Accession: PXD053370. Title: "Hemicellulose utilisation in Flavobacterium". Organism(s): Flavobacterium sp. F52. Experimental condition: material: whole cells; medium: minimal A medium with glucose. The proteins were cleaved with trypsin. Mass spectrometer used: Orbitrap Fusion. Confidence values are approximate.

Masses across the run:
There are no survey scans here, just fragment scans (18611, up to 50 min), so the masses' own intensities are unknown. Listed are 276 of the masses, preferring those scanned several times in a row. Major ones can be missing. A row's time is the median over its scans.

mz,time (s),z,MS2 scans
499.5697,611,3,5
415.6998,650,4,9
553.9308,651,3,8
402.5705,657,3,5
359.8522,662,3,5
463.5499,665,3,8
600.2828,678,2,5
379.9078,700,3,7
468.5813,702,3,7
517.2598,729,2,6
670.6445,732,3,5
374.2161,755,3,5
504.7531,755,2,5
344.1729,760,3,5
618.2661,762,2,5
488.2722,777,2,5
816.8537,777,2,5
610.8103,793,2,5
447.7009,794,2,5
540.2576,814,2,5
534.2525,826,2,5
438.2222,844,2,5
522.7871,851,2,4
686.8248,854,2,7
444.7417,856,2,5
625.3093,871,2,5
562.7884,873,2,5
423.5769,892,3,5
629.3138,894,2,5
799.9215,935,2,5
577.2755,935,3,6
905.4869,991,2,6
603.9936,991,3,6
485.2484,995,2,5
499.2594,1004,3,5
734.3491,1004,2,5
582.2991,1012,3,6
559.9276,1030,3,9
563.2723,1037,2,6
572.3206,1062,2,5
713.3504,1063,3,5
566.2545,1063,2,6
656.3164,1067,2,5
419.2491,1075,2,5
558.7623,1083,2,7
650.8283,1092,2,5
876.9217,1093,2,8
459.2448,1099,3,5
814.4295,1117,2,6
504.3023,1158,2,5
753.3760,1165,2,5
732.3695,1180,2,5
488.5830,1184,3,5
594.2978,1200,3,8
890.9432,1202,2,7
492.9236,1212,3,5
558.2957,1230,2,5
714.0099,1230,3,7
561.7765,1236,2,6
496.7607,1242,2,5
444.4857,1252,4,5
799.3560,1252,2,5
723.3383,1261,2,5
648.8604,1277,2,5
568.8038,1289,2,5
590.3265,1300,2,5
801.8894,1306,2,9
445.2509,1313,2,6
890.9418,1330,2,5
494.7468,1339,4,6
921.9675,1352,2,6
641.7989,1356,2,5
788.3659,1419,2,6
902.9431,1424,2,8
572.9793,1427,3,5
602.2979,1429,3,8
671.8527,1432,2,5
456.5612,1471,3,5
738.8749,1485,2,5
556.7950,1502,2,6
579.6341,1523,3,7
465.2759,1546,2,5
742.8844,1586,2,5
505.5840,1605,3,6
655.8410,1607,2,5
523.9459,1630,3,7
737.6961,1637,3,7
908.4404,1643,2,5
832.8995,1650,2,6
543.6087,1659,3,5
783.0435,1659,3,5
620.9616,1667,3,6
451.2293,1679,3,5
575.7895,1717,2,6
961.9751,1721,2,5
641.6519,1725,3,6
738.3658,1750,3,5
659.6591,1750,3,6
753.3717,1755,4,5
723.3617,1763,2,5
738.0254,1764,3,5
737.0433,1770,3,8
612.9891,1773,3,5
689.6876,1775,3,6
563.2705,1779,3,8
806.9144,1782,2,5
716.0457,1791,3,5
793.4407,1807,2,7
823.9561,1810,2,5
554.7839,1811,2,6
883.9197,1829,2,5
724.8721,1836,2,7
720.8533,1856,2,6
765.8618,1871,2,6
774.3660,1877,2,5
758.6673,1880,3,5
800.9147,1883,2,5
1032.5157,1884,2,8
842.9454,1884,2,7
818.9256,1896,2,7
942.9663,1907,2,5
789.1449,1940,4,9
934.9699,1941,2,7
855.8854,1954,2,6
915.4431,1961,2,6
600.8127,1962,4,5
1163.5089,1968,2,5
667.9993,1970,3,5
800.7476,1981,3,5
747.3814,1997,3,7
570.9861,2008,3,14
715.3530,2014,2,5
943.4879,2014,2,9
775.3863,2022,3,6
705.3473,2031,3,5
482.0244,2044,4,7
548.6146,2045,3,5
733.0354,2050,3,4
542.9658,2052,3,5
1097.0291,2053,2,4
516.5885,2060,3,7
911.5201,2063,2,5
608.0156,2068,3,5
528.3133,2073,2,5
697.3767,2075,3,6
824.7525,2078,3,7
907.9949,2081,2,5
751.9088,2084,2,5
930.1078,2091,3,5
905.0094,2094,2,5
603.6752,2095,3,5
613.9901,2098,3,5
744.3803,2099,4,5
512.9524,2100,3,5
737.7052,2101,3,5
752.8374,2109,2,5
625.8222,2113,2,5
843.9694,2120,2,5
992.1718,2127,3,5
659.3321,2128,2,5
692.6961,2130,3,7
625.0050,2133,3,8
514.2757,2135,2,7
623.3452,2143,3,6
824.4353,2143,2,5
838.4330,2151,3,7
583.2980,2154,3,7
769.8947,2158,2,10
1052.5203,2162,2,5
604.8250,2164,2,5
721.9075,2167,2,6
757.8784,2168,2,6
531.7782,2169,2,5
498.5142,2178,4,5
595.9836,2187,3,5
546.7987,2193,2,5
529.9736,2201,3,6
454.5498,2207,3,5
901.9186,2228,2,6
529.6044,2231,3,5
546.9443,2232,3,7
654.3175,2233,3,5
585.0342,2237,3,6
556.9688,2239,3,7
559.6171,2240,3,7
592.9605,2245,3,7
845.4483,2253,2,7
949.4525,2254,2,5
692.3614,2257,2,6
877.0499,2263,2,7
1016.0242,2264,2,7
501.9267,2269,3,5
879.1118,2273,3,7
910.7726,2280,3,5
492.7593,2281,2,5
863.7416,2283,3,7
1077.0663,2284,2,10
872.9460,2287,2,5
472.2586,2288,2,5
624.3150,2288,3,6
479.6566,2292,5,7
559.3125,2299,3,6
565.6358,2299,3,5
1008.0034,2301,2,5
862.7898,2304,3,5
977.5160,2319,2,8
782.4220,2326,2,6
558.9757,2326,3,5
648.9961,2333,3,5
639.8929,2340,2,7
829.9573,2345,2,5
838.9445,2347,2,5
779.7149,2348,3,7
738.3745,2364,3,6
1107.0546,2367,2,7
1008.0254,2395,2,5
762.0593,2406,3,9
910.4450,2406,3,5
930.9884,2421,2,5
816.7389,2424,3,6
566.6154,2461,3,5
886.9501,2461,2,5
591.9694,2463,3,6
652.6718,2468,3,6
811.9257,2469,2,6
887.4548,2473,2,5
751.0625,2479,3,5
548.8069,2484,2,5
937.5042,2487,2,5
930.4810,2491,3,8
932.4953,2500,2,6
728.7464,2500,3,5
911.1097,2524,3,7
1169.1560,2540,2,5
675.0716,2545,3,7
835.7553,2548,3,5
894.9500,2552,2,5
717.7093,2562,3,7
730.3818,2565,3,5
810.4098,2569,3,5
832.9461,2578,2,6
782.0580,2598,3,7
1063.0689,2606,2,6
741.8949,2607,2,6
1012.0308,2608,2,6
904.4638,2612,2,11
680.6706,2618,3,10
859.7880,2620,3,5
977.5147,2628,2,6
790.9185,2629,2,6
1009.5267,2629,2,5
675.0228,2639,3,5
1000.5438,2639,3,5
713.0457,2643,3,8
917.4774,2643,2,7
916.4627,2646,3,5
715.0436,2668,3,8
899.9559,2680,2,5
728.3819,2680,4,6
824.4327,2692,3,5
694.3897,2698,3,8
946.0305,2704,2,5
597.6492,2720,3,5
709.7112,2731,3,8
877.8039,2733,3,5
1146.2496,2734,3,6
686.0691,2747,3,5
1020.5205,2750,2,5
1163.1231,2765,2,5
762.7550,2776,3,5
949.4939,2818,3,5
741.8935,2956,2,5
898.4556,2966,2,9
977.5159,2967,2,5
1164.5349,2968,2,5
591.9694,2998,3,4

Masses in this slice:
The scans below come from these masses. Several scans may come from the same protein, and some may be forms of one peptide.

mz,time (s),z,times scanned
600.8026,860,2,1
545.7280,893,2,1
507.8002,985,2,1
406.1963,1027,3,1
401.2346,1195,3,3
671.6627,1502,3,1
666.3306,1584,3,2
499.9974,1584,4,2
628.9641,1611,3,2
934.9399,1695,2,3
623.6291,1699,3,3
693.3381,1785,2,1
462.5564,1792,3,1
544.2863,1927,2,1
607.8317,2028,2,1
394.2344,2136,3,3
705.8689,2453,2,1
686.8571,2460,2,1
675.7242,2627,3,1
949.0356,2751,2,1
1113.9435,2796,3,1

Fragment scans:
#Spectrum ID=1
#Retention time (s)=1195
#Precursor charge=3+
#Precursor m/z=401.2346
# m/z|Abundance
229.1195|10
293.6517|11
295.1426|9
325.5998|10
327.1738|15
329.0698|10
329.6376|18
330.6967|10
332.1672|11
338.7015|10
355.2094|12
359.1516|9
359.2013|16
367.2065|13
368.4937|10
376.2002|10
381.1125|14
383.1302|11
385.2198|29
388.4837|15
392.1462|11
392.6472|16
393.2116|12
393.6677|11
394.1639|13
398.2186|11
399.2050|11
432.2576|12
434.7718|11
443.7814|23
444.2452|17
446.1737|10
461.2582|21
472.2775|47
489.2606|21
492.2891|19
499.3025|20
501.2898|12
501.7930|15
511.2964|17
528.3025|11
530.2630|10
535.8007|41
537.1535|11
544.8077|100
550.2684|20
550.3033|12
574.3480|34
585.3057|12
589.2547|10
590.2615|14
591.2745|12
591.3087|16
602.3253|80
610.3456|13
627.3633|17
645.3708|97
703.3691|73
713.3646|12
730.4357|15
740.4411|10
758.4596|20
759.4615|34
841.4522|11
Peak identities:
  385.2198 y3 +HTK
  645.3708 y5 +FI
  758.4596 y6 +I
  443.7814 y7^2+ +K
  501.2898 y8^2+ +D
  544.8077 y9^2+ +S
  444.2452 b4
  528.3025 b9^2+
  367.2065 y3-18
  627.3633 y5-18
  740.4411 y6-18
  434.7718 y7-18^2+
  492.2891 y8-18^2+
  535.8007 y9-18^2+
  398.2186 internal-FIH
Sequence: LSDKIFIHTK
Conf.: very strong
From: Acyl-CoA thioester hydrolase (SAMN02927916_1303, A0ABY0LGP4, Flavobacterium anhuiense)

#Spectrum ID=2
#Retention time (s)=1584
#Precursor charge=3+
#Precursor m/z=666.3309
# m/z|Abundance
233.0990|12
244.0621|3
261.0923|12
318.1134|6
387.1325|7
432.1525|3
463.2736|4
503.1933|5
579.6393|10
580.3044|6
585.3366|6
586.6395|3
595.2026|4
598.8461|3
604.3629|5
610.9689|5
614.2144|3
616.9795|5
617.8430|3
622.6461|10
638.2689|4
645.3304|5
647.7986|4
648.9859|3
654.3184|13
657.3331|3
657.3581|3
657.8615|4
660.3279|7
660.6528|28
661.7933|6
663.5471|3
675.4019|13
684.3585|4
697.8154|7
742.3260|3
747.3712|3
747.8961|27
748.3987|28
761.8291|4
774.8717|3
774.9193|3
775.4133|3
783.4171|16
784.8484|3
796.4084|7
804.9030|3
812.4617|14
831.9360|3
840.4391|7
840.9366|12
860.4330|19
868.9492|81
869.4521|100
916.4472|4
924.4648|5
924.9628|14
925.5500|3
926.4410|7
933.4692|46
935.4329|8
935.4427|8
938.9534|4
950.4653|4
Peak identities:
  604.3629 y5
  675.4019 y6 +A
  812.4617 y7 +H
  925.5500 y8 +I
  463.2736 y8^2+
  747.8961 y12^2+
  783.4171 y13^2+ +A
  840.4391 y14^2+ +N
  868.9492 y15^2+ +G
  579.6393 y15^3+
  933.4692 y16^2+ +E
  622.6461 y16^3+
  261.0923 b2 +ME
  318.1134 b3 +G
  432.1525 b4 +N
  503.1933 b5 +A
  661.7933 b11^2+
  761.8291 b13^2+ +AE
  657.3581 y11-18^2+
  657.8615 y11-17^2+
  831.9360 y14-17^2+
  860.4330 y15-17^2+
  924.4648 y16-18^2+
  924.9628 y16-17^2+
  233.0990 a2
  660.3279 precursor-18^3+
  660.6528 precursor-17^3+
  748.3987 y12^2+ iso1
  840.9366 y14^2+ iso1
  869.4521 y15^2+ iso1
Sequence: MEGNAYYDKIHAELSKK
Conf.: very strong
From: Cytochrome c (BB050_00977, A0AAC9CYG3, Flavobacterium anhuiense)

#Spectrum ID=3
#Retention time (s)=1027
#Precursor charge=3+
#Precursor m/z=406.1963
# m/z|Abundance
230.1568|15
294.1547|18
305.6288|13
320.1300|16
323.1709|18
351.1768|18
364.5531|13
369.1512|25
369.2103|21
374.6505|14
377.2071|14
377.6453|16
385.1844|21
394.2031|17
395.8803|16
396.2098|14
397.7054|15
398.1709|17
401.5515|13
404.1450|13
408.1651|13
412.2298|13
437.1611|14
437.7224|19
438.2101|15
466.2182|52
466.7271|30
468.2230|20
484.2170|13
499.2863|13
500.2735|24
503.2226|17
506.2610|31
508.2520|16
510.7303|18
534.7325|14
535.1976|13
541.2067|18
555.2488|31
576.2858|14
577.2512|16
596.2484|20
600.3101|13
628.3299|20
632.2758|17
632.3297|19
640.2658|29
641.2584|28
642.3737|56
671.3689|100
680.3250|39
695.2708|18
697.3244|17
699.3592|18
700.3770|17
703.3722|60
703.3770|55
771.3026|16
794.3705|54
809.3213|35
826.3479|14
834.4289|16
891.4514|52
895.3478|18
Peak identities:
  506.2610 y4
  680.3250 y6 +SS
  794.3705 y7 +N
  466.2182 y8^2+ +H
  826.3479 b7
  809.3213 b7-17
Sequence: WVHNSSDMIK
Conf.: very strong
From: Cytochrome c (BB050_00977, A0AAC9CYG3, Flavobacterium anhuiense)

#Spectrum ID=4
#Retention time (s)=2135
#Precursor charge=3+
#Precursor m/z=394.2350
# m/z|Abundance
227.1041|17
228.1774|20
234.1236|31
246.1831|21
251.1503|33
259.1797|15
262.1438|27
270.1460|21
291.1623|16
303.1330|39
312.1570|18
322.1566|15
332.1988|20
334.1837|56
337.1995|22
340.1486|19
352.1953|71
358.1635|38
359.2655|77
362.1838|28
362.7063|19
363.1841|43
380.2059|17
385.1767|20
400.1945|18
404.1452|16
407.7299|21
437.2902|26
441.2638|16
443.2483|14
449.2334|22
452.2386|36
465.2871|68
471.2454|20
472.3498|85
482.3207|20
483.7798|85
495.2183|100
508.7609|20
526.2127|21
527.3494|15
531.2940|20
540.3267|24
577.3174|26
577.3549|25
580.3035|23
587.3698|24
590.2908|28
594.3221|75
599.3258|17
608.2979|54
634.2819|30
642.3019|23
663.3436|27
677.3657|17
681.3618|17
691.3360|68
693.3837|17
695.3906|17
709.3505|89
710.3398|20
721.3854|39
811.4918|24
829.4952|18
Peak identities:
  246.1831 y2 +VK
  359.2655 y3 +I
  472.3498 y4 +L
  587.3698 y5 +D
  829.4952 y7 +LE
  483.7798 y8^2+ +H
  540.3267 y9^2+ +I
  352.1953 b3 +TIH
  465.2871 b4 +L
  594.3221 b5 +E
  709.3505 b6 +D
  811.4918 y7-18
  334.1837 b3-18
  691.3360 b6-18
  340.1486 internal-LED-18
  358.1635 internal-LED
  471.2454 internal-LEDL
  495.2183 internal-HLED
Sequence: TIHLEDLIVK
Conf.: very strong
From: N-acetyltransferase GCN5 (NU08_1545, A0A444W052, Flavobacterium anhuiense)

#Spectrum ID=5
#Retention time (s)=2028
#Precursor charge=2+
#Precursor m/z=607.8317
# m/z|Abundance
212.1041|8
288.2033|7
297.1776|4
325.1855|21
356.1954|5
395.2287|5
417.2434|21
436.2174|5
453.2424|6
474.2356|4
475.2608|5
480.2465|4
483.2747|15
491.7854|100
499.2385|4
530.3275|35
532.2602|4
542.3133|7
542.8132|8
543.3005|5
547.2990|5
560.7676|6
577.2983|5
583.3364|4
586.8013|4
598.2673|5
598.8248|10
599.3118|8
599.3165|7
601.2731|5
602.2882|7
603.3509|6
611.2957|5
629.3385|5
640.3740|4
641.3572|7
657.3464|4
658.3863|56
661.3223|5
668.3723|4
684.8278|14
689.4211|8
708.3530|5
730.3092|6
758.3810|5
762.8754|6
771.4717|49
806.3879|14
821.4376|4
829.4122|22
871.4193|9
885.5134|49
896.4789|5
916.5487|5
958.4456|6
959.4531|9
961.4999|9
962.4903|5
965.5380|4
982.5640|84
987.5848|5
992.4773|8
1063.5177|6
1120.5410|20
Peak identities:
  288.2033 y2 +LR
  417.2434 y3 +E
  530.3275 y4 +I
  658.3863 y5 +Q
  771.4717 y6 +L
  885.5134 y7 +N
  982.5640 y8 +P
  491.7854 y8^2+
  542.3133 y9^2+ +T
  640.3740 y5-18
  641.3572 y5-17
  965.5380 y8-17
  483.2747 y8-17^2+
  598.8248 precursor-18^2+
  599.3165 precursor-17^2+
  212.1041 internal-PN
  325.1855 internal-PNL
  453.2424 internal-PNLQ
  542.8132 y9^2+ iso1
Sequence: MTPNLQIELR
Conf.: very strong
From: DUF937 domain containing protein (BB050_01233, A0AAC9D2D2, Flavobacterium anhuiense)

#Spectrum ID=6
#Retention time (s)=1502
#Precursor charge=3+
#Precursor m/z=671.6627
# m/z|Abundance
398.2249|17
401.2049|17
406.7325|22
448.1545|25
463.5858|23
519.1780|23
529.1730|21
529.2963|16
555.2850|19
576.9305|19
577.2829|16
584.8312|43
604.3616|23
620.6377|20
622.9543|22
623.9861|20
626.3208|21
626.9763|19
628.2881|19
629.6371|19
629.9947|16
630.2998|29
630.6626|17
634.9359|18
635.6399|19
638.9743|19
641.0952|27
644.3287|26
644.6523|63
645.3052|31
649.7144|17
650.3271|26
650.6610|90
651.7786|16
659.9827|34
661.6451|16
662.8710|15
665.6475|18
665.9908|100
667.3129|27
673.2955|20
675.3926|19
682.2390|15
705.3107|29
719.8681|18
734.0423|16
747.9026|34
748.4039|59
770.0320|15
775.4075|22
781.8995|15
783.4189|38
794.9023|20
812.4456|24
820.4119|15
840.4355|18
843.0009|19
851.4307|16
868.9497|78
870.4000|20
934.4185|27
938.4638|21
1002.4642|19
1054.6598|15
Compared with scan 2, this peptide measures about 16.00 Da heavier. Recurring here: scan 2's y5, y6, y7, y12^2+, y13^2+, y14^2+ and y15^2+. Shifted by that mass: scan 2's b4 to 448.1545, b5 to 519.1780.
Peak identities:
  604.3616 y5
  675.3926 y6 +A
  812.4456 y7 +H
  406.7325 y7^2+
  584.8312 y10^2+ +DKI
  747.9026 y12^2+ +YY
  783.4189 y13^2+ +A
  840.4355 y14^2+ +N
  868.9497 y15^2+ +G
  448.1545 b4
  519.1780 b5 +A
  682.2390 b6 +Y
  705.3107 b12^2+
  398.2249 y7-17^2+
  650.3271 precursor-64^3+
  665.6475 precursor-18^3+
  665.9908 precursor-17^3+
  748.4039 y12^2+ iso1
Sequence: M[Oxidation]EGNAYYDKIHAELSKK
Conf.: very strong
From: Cytochrome c (BB050_00977, A0AAC9CYG3, Flavobacterium anhuiense)

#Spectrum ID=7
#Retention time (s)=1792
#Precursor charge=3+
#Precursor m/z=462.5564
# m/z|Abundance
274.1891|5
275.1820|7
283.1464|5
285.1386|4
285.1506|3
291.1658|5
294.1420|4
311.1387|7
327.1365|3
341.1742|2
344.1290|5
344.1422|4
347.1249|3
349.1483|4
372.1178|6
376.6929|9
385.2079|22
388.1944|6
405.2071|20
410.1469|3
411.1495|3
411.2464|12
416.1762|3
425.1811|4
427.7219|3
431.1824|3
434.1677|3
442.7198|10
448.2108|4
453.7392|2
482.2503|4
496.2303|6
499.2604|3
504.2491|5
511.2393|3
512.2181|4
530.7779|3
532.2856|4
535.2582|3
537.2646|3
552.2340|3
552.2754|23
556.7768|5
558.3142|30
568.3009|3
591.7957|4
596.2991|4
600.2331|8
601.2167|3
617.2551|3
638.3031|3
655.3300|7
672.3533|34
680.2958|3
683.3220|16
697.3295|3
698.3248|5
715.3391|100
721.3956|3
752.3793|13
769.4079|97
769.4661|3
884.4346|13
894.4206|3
Peak identities:
  274.1891 y2 +VR
  411.2464 y3 +H
  558.3142 y4 +F
  672.3533 y5 +N
  769.4079 y6 +P
  385.2079 y6^2+
  884.4346 y7 +D
  442.7198 y7^2+
  499.2604 y8^2+ +L
  556.7768 y9^2+ +D
  617.2551 b5
  655.3300 y5-17
  752.3793 y6-17
  376.6929 y6-17^2+
  344.1422 internal-DLD
  496.2303 internal-PNFH
Sequence: WSDLDPNFHVR
Conf.: very strong
From: Acyl-CoA thioester hydrolase (SAMN02927916_1303, A0ABY0LGP4, Flavobacterium anhuiense)

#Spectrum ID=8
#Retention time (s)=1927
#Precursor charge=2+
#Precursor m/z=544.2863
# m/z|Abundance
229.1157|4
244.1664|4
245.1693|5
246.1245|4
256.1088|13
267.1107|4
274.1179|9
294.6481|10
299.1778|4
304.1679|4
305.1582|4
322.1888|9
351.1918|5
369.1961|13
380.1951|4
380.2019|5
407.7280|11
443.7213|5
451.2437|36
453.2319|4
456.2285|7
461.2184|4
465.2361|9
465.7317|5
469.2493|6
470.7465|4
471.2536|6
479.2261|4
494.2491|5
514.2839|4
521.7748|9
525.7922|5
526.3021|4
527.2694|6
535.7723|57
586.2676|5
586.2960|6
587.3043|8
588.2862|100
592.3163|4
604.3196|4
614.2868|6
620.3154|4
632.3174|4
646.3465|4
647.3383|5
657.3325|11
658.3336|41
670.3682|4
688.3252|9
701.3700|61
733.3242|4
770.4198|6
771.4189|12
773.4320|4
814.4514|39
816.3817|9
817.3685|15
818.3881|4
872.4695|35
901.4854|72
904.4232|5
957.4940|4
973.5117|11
Peak identities:
  322.1888 y2 +FR
  588.2862 y4 +HE
  294.6481 y4^2+
  701.3700 y5 +I
  351.1918 y5^2+
  814.4514 y6 +I
  407.7280 y6^2+
  901.4854 y7 +S
  451.2437 y7^2+
  274.1179 b2 +WS
  305.1582 y2-17
  256.1088 b2-18
  369.1961 b3-18
  246.1245 a2
  535.7723 precursor-17^2+
Sequence: WSIIHEFR
Conf.: very strong
From: Acyl-CoA thioester hydrolase (SAMN02927916_1303, A0ABY0LGP4, Flavobacterium anhuiense)

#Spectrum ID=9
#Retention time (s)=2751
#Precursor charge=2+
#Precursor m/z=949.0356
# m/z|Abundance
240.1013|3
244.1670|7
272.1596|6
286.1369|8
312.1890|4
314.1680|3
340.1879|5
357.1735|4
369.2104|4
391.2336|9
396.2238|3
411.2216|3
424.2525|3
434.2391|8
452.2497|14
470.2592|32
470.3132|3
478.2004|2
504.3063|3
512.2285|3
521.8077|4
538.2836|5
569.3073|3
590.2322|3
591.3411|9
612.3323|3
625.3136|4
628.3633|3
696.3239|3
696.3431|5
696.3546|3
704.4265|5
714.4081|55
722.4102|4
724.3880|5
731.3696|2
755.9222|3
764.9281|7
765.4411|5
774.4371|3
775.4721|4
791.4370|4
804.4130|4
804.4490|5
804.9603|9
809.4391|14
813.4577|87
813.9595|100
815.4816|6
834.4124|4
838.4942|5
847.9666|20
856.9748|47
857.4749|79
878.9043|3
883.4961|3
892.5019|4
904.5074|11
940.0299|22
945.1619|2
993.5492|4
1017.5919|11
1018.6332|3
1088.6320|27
Peak identities:
  244.1670 y2 +PK
  391.2336 y3 +F
  591.3411 y5 +SI
  704.4265 y6 +L
  775.4721 y7 +A
  904.5074 y8 +E
  1017.5919 y9 +I
  1088.6320 y10 +A
  714.4081 y13^2+ +PEI
  764.9281 y14^2+ +T
  813.4577 y15^2+ +P
  856.9748 y16^2+ +S
  892.5019 y17^2+ +A
  272.1596 b3 +LAS
  369.2104 b4 +P
  470.2592 b5 +T
  696.3546 b7 +PE
  809.4391 b8 +I
  993.5492 b10 +AI
  755.9222 y14-18^2+
  804.4490 y15-18^2+
  847.9666 y16-18^2+
  883.4961 y17-18^2+
  452.2497 b5-18
  791.4370 b8-18
  940.0299 precursor-18^2+
  286.1369 internal-SPT
  314.1680 internal-EIA
  340.1879 internal-PEI
  357.1735 internal-ASPT
  411.2216 internal-PEIA
  538.2836 internal-PTPEI
  813.9595 y15^2+ iso1
  857.4749 y16^2+ iso1
Sequence: LASPTPEIAIEALSIFPK
Conf.: very strong
From: Acyl-CoA thioester hydrolase (SAMN02927916_1303, A0ABY0LGP4, Flavobacterium anhuiense)

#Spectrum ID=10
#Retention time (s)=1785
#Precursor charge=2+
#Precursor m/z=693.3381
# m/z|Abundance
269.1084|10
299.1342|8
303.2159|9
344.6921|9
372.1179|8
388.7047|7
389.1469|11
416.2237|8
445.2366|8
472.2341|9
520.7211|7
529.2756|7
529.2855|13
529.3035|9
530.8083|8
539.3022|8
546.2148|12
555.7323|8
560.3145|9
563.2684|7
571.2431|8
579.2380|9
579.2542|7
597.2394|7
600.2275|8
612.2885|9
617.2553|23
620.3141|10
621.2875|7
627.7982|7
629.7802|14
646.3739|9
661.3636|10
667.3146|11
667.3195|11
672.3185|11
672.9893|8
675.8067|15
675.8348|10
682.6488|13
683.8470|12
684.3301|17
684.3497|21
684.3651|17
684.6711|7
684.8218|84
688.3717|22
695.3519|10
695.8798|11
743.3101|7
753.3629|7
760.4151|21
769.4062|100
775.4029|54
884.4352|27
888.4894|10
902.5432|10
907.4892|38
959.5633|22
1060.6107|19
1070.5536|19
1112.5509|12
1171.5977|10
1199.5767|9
Same neutral mass as scan 7, in a different charge state and at about the same time. Shared peaks include scan 7's b5, y6 and y7.
Peak identities:
  769.4062 y6
  884.4352 y7 +D
  1112.5509 y9 +DL
  1199.5767 y10 +S
  389.1469 b3 +WSD
  617.2553 b5 +LD
  684.3301 precursor-18^2+
  684.8218 precursor-17^2+
Sequence: WSDLDPNFHVR
Conf.: strong
From: Acyl-CoA thioester hydrolase (SAMN02927916_1303, A0ABY0LGP4, Flavobacterium anhuiense)

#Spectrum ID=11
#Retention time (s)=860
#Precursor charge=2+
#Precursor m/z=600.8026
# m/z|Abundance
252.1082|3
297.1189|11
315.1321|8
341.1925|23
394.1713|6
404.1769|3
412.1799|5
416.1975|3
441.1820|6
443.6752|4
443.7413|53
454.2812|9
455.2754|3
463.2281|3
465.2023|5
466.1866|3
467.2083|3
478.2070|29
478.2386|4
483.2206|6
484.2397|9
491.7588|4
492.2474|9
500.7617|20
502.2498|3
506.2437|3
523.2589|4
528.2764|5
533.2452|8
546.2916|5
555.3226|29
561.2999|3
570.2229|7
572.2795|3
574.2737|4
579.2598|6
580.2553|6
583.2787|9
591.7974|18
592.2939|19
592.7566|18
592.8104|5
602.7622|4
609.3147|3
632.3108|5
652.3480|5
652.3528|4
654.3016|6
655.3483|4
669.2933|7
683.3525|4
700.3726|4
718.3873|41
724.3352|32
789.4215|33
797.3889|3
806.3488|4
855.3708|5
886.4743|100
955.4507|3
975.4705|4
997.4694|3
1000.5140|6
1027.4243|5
Peak identities:
  341.1925 y3 +HGK
  454.2812 y4 +I
  555.3226 y5 +T
  718.3873 y6 +Y
  789.4215 y7 +A
  886.4743 y8 +P
  443.7413 y8^2+
  1000.5140 y9 +N
  500.7617 y9^2+
  315.1321 b3 +EAN
  412.1799 b4 +P
  483.2206 b5 +A
  997.4694 b9
  700.3726 y6-18
  491.7588 y9-18^2+
  492.2474 y9-17^2+
  297.1189 b3-18
  394.1713 b4-18
  465.2023 b5-18
  466.1866 b5-17
  591.7974 precursor-18^2+
  592.2939 precursor-17^2+
  546.2916 internal-PAYTI
  683.3525 internal-PAYTIH
Sequence: EANPAYTIHGK
Conf.: moderate
Next best: EANPAYTLHGK - very weak
From: Oxidoreductase YvaA (yvaA, A0AAC9CYZ2, Flavobacterium anhuiense)

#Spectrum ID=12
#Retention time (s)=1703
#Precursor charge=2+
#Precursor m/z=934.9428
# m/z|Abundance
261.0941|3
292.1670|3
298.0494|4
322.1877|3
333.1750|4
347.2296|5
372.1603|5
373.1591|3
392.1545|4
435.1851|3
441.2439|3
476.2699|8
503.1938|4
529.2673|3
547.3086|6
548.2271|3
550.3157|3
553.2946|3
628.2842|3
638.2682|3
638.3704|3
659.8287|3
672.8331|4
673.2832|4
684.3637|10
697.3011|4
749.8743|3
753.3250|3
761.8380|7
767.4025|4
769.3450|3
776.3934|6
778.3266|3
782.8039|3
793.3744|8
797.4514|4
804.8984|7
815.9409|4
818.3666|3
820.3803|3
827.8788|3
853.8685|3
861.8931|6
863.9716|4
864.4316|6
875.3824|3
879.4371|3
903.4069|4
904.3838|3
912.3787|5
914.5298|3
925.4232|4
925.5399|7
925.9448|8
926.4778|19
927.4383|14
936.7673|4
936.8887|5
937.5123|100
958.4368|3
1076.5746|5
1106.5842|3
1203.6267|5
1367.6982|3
Relative to scan 2, the neutral mass is about 128.10 Da lighter. Shared peaks include that scan's b2, b5 and b13^2+. Moved by the same mass, divided by the ion's charge: scan 2's y5 to 476.2699 (y4 here), y6 to 547.3086 (y5 here), y7 to 684.3637 (y6 here), y8 to 797.4514 (y7 here), y14^2+ to 776.3934 (y13^2+ here).
Peak identities:
  347.2296 y3 +LSK
  476.2699 y4 +E
  547.3086 y5 +A
  684.3637 y6 +H
  797.4514 y7 +I
  925.5399 y8 +K
  1203.6267 y10 +YD
  776.3934 y13^2+ +NAY
  804.8984 y14^2+ +G
  261.0941 b2 +ME
  503.1938 b5 +GNA
  697.3011 b12^2+
  761.8380 b13^2+ +E
  818.3666 b14^2+ +L
  861.8931 b15^2+ +S
  767.4025 y13-18^2+
  753.3250 b13-17^2+
  925.9448 precursor-18^2+
  322.1877 internal-IHA
Sequence: MEGNAYYDKIHAELSK
Conf.: very strong
From: Cytochrome c (BB050_00977, A0AAC9CYG3, Flavobacterium anhuiense)

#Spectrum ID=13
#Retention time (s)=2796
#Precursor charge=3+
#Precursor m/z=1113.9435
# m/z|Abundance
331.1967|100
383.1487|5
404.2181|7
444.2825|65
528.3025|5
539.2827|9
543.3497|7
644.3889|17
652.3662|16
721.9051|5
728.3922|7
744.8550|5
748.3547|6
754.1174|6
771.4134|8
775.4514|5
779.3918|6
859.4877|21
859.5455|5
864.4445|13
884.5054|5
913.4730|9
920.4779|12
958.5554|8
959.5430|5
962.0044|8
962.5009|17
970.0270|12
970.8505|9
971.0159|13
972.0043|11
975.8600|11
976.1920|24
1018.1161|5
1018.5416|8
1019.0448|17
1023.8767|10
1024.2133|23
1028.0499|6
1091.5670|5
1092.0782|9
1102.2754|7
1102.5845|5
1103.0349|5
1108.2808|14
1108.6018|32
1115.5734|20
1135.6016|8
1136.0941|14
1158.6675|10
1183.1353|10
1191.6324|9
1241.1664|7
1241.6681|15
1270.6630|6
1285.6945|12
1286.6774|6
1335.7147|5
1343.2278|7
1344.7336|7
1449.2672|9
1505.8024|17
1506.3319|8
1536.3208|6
Peak identities:
  331.1967 y3 +PSK
  444.2825 y4 +L
  543.3497 y5 +V
  644.3889 y6 +T
  859.4877 y8 +SQ
  958.5554 y9 +V
  1158.6675 y11 +SL
  1344.7336 y25^2+
  539.2827 b4
  652.3662 b5 +I
  920.4779 b16^2+
  971.0159 b17^2+ +T
  1091.5670 b19^2+ +LQ
  1191.6324 b21^2+ +SL
  1241.1664 b22^2+ +V
  1335.7147 y25-18^2+
  962.0044 b17-18^2+
  962.5009 b17-17^2+
  1018.5416 b18-18^2+
  1019.0448 b18-17^2+
  1183.1353 b21-17^2+
  1108.2808 precursor-17^3+
  1092.0782 b19^2+ iso1
  1241.6681 b22^2+ iso1
Sequence: YYIVIPAHNEQDLIGLTLQSLVSQTVLPSK
Conf.: strong
From: Glycosyl transferase family 2 (SAMN02927916_3530, A0ABY0M3H4, Flavobacterium anhuiense)

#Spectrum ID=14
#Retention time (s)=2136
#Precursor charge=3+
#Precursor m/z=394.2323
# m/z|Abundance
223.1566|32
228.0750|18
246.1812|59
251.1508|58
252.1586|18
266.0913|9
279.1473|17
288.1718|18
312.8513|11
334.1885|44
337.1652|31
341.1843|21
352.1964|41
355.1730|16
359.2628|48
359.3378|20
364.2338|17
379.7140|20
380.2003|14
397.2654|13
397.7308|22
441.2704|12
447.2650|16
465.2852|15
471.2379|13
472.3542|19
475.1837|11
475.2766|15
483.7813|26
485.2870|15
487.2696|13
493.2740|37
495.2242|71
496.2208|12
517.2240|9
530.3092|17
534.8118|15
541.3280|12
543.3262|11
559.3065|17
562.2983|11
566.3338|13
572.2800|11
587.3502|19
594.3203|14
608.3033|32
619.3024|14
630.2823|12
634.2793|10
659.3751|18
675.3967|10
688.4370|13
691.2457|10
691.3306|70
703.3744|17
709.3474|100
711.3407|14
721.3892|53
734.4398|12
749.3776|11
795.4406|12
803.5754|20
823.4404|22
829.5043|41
The same precursor as scan 4 and at about the same time. Recurring here: scan 4's b4, b5, b6, y2, y3, y4, y7 and y8^2+.
Peak identities:
  246.1812 y2 +VK
  359.2628 y3 +I
  472.3542 y4 +L
  829.5043 y7 +LED
  483.7813 y8^2+ +H
  352.1964 b3 +TIH
  465.2852 b4 +L
  594.3203 b5 +E
  709.3474 b6 +D
  355.1730 b6^2+
  475.2766 y8-17^2+
  334.1885 b3-18
  447.2650 b4-18
  691.3306 b6-18
  364.2338 internal-IHL
  441.2704 internal-DLIV
  493.2740 internal-IHLE
Sequence: TIHLEDLIVK
Conf.: strong
From: N-acetyltransferase GCN5 (NU08_1545, A0A444W052, Flavobacterium anhuiense)

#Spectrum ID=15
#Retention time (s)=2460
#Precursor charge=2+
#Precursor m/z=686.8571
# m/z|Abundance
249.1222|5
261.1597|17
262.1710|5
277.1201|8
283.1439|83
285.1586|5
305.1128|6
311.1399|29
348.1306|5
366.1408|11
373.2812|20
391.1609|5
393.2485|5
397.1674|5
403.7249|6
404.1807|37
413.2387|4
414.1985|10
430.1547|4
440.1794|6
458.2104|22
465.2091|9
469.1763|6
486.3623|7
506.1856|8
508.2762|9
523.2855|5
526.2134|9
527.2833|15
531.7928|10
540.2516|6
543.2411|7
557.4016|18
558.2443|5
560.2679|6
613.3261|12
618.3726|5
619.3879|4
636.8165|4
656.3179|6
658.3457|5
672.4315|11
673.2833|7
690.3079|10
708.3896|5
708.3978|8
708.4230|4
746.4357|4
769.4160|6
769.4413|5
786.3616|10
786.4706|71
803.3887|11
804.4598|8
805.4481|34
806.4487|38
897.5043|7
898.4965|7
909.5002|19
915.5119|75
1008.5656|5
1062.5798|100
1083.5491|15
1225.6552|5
Peak identities:
  373.2812 y3 +LIK
  486.3623 y4 +L
  557.4016 y5 +A
  672.4315 y6 +D
  786.4706 y7 +N
  915.5119 y8 +E
  1062.5798 y9 +F
  531.7928 y9^2+
  1225.6552 y10 +Y
  613.3261 y10^2+
  311.1399 b2 +FY
  458.2104 b3 +F
  769.4413 y7-17
  897.5043 y8-18
  898.4965 y8-17
  523.2855 y9-17^2+
  283.1439 a2
  249.1222 internal-FE-28
  277.1201 internal-FE
  391.1609 internal-FEN
  413.2387 internal-DALL
  414.1985 internal-NDAL
  430.1547 internal-ENDA
  440.1794 internal-YFE
  506.1856 internal-FEND
Sequence: FYFENDALLIK
Conf.: very strong
From: DUF937 domain containing protein (BB050_01233, A0AAC9D2D2, Flavobacterium anhuiense)

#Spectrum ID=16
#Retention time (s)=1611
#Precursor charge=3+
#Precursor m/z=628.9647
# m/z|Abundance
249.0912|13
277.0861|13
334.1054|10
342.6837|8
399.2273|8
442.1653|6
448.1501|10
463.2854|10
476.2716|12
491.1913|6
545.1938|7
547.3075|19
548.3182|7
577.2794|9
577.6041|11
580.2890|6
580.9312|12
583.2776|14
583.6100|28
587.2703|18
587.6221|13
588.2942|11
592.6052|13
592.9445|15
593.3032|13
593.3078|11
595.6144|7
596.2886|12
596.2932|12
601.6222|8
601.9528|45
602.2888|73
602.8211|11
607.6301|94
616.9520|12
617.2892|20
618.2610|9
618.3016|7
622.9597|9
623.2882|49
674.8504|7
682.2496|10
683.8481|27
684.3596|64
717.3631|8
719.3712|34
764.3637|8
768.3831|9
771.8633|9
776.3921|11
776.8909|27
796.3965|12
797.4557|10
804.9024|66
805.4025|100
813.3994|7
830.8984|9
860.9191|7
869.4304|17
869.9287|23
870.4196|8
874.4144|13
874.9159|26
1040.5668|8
Compared with scan 12, this peptide measures about 16.00 Da heavier. Shared peaks include scan 12's y4, y5, y6, y7, y13^2+ and y14^2+.
Peak identities:
  476.2716 y4
  547.3075 y5 +A
  684.3596 y6 +H
  342.6837 y6^2+
  797.4557 y7 +I
  399.2273 y7^2+
  463.2854 y8^2+ +K
  1040.5668 y9 +D
  683.8481 y11^2+ +YY
  719.3712 y12^2+ +A
  776.3921 y13^2+ +N
  804.9024 y14^2+ +G
  869.4304 y15^2+ +E
  277.0861 b2 +M[Oxidation]E
  334.1054 b3 +G
  448.1501 b4 +N
  682.2496 b6 +AY
  593.3078 y10-18^2+
  674.8504 y11-18^2+
  796.3965 y14-17^2+
  860.9191 y15-17^2+
  249.0912 a2
  607.6301 precursor-64^3+
  622.9597 precursor-18^3+
  623.2882 precursor-17^3+
  805.4025 y14^2+ iso1
  869.9287 y15^2+ iso1
Sequence: M[Oxidation]EGNAYYDKIHAELSK
Conf.: very strong
From: Cytochrome c (BB050_00977, A0AAC9CYG3, Flavobacterium anhuiense)

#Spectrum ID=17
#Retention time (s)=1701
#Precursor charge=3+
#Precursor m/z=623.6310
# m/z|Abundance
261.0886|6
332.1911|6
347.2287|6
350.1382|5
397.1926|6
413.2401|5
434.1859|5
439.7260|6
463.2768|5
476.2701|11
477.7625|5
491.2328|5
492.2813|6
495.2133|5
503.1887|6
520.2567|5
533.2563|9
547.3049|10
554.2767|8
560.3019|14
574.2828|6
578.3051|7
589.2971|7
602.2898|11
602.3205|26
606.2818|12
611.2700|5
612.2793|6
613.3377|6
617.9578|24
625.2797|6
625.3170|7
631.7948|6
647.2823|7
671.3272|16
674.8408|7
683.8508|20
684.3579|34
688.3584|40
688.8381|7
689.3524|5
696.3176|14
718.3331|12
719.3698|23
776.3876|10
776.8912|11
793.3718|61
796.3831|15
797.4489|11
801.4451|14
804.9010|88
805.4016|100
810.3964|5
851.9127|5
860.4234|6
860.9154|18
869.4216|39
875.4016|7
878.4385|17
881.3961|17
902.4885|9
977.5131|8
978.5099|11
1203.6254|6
Same neutral mass as scan 12, in a different charge state and at about the same time. Shared peaks include scan 12's y3, y4, y5, y6, y7, y10, y13^2+ and y14^2+.
Peak identities:
  347.2287 y3 +LSK
  476.2701 y4 +E
  547.3049 y5 +A
  684.3579 y6 +H
  797.4489 y7 +I
  463.2768 y8^2+ +K
  1203.6254 y10 +YD
  602.3205 y10^2+
  683.8508 y11^2+ +Y
  719.3698 y12^2+ +A
  776.3876 y13^2+ +N
  804.9010 y14^2+ +G
  869.4216 y15^2+ +E
  261.0886 b2 +ME
  503.1887 b5 +GNA
  674.8408 y11-18^2+
  796.3831 y14-17^2+
  860.4234 y15-18^2+
  860.9154 y15-17^2+
  617.9578 precursor-17^3+
  776.8912 y13^2+ iso1
  805.4016 y14^2+ iso1
Sequence: MEGNAYYDKIHAELSK
Conf.: very strong
From: Cytochrome c (BB050_00977, A0AAC9CYG3, Flavobacterium anhuiense)

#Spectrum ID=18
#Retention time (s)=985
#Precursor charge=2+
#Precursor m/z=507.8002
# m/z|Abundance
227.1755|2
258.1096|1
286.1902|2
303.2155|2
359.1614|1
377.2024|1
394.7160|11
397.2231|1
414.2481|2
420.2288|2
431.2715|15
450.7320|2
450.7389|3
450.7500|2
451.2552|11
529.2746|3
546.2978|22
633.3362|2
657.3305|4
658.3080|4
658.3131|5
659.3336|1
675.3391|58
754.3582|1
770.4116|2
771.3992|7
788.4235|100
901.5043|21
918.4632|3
Peak identities:
  303.2155 y2 +KR
  431.2715 y3 +Q
  546.2978 y4 +D
  675.3391 y5 +E
  788.4235 y6 +L
  394.7160 y6^2+
  901.5043 y7 +L
  451.2552 y7^2+
  227.1755 b2 +LL
  286.1902 y2-17
  414.2481 y3-17
  529.2746 y4-17
  657.3305 y5-18
  658.3131 y5-17
  770.4116 y6-18
  771.3992 y6-17
Sequence: LLLEDQKR
Conf.: strong
Next best: IILEDQKR - very weak
From: DUF937 domain containing protein (BB050_01233, A0AAC9D2D2, Flavobacterium anhuiense)

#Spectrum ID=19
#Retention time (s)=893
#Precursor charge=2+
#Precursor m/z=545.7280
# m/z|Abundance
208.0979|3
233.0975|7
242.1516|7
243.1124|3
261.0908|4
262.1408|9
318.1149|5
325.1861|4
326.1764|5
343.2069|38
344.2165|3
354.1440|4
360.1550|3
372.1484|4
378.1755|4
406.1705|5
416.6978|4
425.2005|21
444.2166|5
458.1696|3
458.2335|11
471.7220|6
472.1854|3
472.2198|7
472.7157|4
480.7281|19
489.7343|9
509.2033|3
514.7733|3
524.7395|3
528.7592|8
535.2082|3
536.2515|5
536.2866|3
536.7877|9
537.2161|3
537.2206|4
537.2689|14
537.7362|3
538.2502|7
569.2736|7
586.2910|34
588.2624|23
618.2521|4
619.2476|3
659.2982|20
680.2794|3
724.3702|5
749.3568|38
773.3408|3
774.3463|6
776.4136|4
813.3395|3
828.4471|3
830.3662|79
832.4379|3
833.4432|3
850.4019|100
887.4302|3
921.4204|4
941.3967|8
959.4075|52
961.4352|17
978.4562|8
Peak identities:
  262.1408 y2 +DK
  425.2005 y3 +Y
  588.2624 y4 +Y
  659.2982 y5 +A
  773.3408 y6 +N
  830.3662 y7 +G
  959.4075 y8 +E
  261.0908 b2 +ME
  318.1149 b3 +G
  378.1755 y6-18^2+
  813.3395 y7-17
  941.3967 y8-18
  233.0975 a2
  537.2161 precursor-17^2+
  372.1484 internal-EGNA
  406.1705 internal-GNAY
Sequence: MEGNAYYDK
Conf.: very strong
From: Cytochrome c (BB050_00977, A0AAC9CYG3, Flavobacterium anhuiense)

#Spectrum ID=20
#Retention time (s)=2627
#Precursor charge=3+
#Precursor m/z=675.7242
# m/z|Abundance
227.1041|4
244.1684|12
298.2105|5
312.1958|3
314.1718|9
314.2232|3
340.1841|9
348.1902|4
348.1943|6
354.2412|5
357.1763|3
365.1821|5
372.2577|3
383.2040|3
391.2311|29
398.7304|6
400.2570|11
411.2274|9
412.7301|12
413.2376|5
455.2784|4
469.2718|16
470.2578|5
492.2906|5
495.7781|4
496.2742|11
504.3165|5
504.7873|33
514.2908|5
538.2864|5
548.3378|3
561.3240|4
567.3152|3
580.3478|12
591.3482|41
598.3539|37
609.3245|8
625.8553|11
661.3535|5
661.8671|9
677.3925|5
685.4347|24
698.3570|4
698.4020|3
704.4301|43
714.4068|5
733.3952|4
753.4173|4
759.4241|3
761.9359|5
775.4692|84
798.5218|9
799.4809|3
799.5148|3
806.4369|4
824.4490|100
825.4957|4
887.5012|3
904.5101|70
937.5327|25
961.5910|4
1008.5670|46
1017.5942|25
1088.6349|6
Compared with scan 9, the neutral mass is about 128.09 Da heavier. Shared peaks include scan 9's y3, y5, y6, y7, y8, y9, y10 and y13^2+. Moved by the same mass: scan 9's b3 to 400.2570 (b4 here), b5 to 598.3539 (b6 here), b7 to 824.4490 (b8 here), b8 to 937.5327 (b9 here).
Peak identities:
  244.1684 y2 +PK
  391.2311 y3 +F
  504.3165 y4 +I
  591.3482 y5 +S
  704.4301 y6 +L
  775.4692 y7 +A
  904.5101 y8 +E
  1017.5942 y9 +I
  1088.6349 y10 +A
  714.4068 y13^2+ +PEI
  400.2570 b4
  598.3539 b6 +PT
  824.4490 b8 +PE
  412.7301 b8^2+
  937.5327 b9 +I
  469.2718 b9^2+
  1008.5670 b10 +A
  504.7873 b10^2+
  561.3240 b11^2+ +I
  625.8553 b12^2+ +E
  580.3478 b6-18
  677.3925 b7-18
  806.4369 b8-18
  495.7781 b10-18^2+
  496.2742 b10-17^2+
  372.2577 a4
  227.1041 internal-PE
  298.2105 internal-IAI
  314.1718 internal-EIA
  340.1841 internal-PEI
  348.1902 internal-SIF
  357.1763 internal-ASPT
  538.2864 internal-PTPEI
  609.3245 internal-PTPEIA
Sequence: KLASPTPEIAIEALSIFPK
Conf.: very strong
From: Acyl-CoA thioester hydrolase (SAMN02927916_1303, A0ABY0LGP4, Flavobacterium anhuiense)

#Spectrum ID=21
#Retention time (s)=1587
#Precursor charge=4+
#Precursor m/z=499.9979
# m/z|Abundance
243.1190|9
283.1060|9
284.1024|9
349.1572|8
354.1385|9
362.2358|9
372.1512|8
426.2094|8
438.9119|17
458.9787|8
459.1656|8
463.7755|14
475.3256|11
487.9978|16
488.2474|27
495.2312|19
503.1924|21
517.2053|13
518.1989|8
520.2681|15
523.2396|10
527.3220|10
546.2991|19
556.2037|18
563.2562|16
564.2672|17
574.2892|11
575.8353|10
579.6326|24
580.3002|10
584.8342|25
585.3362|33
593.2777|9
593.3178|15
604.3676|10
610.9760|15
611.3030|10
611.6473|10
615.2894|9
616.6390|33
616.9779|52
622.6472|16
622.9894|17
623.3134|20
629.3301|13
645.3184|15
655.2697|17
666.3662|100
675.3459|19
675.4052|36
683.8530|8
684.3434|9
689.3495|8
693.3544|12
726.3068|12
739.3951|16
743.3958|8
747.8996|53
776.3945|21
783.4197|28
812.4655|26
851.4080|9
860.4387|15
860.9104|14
The same neutral mass as scan 2, in a different charge state and at about the same time. Recurring here: scan 2's b5, y5, y6, y7, y12^2+, y13^2+, y15^3+ and y16^3+.
Peak identities:
  362.2358 y3 +SKK
  475.3256 y4 +L
  604.3676 y5 +E
  675.4052 y6 +A
  812.4655 y7 +H
  527.3220 y9^2+ +KI
  584.8342 y10^2+ +D
  666.3662 y11^2+ +Y
  747.8996 y12^2+ +Y
  783.4197 y13^2+ +A
  579.6326 y15^3+ +GN
  622.6472 y16^3+ +E
  503.1924 b5
  593.2777 b10^2+
  575.8353 y10-18^2+
  739.3951 y12-17^2+
  860.4387 y15-17^2+
  372.1512 internal-EGNA
  585.3362 y10^2+ iso1
Sequence: MEGNAYYDKIHAELSKK
Conf.: very strong
From: Cytochrome c (BB050_00977, A0AAC9CYG3, Flavobacterium anhuiense)

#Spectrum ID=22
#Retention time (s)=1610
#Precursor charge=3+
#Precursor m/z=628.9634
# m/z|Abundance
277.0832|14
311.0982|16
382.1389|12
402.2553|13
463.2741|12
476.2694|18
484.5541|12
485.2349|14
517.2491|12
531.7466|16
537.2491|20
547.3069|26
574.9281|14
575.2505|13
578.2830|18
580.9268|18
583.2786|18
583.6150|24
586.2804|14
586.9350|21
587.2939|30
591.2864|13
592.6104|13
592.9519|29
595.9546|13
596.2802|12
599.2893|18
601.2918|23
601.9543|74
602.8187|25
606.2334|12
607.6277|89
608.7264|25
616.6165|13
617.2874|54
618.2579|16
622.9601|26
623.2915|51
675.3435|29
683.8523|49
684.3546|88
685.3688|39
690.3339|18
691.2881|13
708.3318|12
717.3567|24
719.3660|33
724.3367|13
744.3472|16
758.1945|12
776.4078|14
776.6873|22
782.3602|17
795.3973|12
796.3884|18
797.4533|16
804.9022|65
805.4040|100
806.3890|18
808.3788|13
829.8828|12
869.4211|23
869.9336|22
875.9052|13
Same precursor as scan 16 and at about the same time. The peaks in common include that scan's y5, y6, y7, y8^2+, y11^2+, y12^2+, y14^2+ and y15^2+.
Peak identities:
  476.2694 y4
  547.3069 y5 +A
  684.3546 y6 +H
  797.4533 y7 +I
  463.2741 y8^2+ +K
  683.8523 y11^2+ +YYD
  719.3660 y12^2+ +A
  804.9022 y14^2+ +GN
  869.4211 y15^2+ +E
  277.0832 b2 +M[Oxidation]E
  675.3435 y11-17^2+
  796.3884 y14-17^2+
  607.6277 precursor-64^3+
  622.9601 precursor-18^3+
  623.2915 precursor-17^3+
  805.4040 y14^2+ iso1
Sequence: M[Oxidation]EGNAYYDKIHAELSK
Conf.: very strong
From: Cytochrome c (BB050_00977, A0AAC9CYG3, Flavobacterium anhuiense)

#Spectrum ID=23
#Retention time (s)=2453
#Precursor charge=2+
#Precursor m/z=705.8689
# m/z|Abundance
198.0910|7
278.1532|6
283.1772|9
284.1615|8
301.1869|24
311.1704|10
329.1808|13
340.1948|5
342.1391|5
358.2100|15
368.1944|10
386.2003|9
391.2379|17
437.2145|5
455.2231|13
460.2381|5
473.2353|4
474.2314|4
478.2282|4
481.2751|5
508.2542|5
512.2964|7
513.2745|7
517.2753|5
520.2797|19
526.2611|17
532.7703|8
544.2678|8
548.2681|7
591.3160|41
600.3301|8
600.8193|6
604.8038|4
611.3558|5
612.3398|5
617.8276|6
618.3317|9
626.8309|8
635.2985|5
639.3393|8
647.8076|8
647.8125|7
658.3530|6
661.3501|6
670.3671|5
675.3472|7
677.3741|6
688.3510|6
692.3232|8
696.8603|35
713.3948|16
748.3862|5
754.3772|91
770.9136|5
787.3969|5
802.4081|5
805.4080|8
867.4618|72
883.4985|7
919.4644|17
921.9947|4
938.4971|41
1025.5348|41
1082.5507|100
Peak identities:
  278.1532 y2 +MK
  391.2379 y3 +I
  520.2797 y4 +E
  591.3160 y5 +A
  754.3772 y6 +Y
  867.4618 y7 +L
  938.4971 y8 +A
  1025.5348 y9 +S
  513.2745 y9^2+
  1082.5507 y10 +G
  626.8309 y12^2+ +GL
  329.1808 b4
  386.2003 b5 +G
  473.2353 b6 +S
  544.2678 b7 +A
  532.7703 y10-18^2+
  617.8276 y12-18^2+
  198.0910 b3-18
  311.1704 b4-18
  368.1944 b5-18
  455.2231 b6-18
  526.2611 b7-18
  639.3393 b8-18
  802.4081 b9-18
  301.1869 a4
  358.2100 a5
  696.8603 precursor-18^2+
  618.3317 y12-18^2+ iso1
Sequence: GTGLGSALYAEIMK
Conf.: very strong
From: N-acetyltransferase GCN5 (NU08_1545, A0A444W052, Flavobacterium anhuiense)

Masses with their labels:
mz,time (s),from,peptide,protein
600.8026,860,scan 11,EANPAYTIHGK (I or L uncertain),yvaA
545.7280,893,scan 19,MEGNAYYDK,Cytochrome c (A0AAC9CYG3)
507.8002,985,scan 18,LLLEDQKR,DUF937 domain containing protein (A0AAC9D2D2)
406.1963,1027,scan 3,WVHNSSDMIK,Cytochrome c (A0AAC9CYG3)
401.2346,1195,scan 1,LSDKIFIHTK,Acyl-CoA thioester hydrolase (A0ABY0LGP4)
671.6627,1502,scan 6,M[Oxidation]EGNAYYDKIHAELSKK,Cytochrome c (A0AAC9CYG3)
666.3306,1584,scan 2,MEGNAYYDKIHAELSKK,Cytochrome c (A0AAC9CYG3)
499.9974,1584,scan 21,MEGNAYYDKIHAELSKK,Cytochrome c (A0AAC9CYG3)
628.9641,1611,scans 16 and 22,M[Oxidation]EGNAYYDKIHAELSK,Cytochrome c (A0AAC9CYG3)
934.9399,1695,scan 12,MEGNAYYDKIHAELSK,Cytochrome c (A0AAC9CYG3)
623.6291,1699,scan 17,MEGNAYYDKIHAELSK,Cytochrome c (A0AAC9CYG3)
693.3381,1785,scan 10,WSDLDPNFHVR,Acyl-CoA thioester hydrolase (A0ABY0LGP4)
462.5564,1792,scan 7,WSDLDPNFHVR,Acyl-CoA thioester hydrolase (A0ABY0LGP4)
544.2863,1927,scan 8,WSIIHEFR,Acyl-CoA thioester hydrolase (A0ABY0LGP4)
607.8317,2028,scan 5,MTPNLQIELR,DUF937 domain containing protein (A0AAC9D2D2)
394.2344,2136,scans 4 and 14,TIHLEDLIVK,N-acetyltransferase GCN5 (A0A444W052)
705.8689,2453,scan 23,GTGLGSALYAEIMK,N-acetyltransferase GCN5 (A0A444W052)
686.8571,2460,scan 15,FYFENDALLIK,DUF937 domain containing protein (A0AAC9D2D2)
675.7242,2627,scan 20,KLASPTPEIAIEALSIFPK,Acyl-CoA thioester hydrolase (A0ABY0LGP4)
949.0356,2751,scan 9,LASPTPEIAIEALSIFPK,Acyl-CoA thioester hydrolase (A0ABY0LGP4)
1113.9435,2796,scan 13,YYIVIPAHNEQDLIGLTLQSLVSQTVLPSK,Glycosyl transferase family 2 (A0ABY0M3H4)

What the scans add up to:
- Scans 1, 7, 8, 9, 10 and 20: 5 peptides of Acyl-CoA thioester hydrolase (SAMN02927916_1303, A0ABY0LGP4, Flavobacterium anhuiense). These scans cover residues 12-22, 70-79, 90-97 and 120-138 of its 145 residues.
- Scans 2, 3, 6, 12, 16, 17, 19, 21 and 22: 4 peptides of Cytochrome c (BB050_00977, A0AAC9CYG3, Flavobacterium anhuiense). These scans cover residues 133-142 and 446-462 of its 483 residues.
- Scans 4, 14 and 23: 2 peptides of N-acetyltransferase GCN5 (NU08_1545, A0A444W052, Flavobacterium anhuiense). These scans cover residues 82-91 and 96-109 of its 162 residues.
- Scans 5, 15 and 18: 3 peptides of DUF937 domain containing protein (BB050_01233, A0AAC9D2D2, Flavobacterium anhuiense). These scans cover residues 1-10, 24-34 and 149-156 of its 200 residues.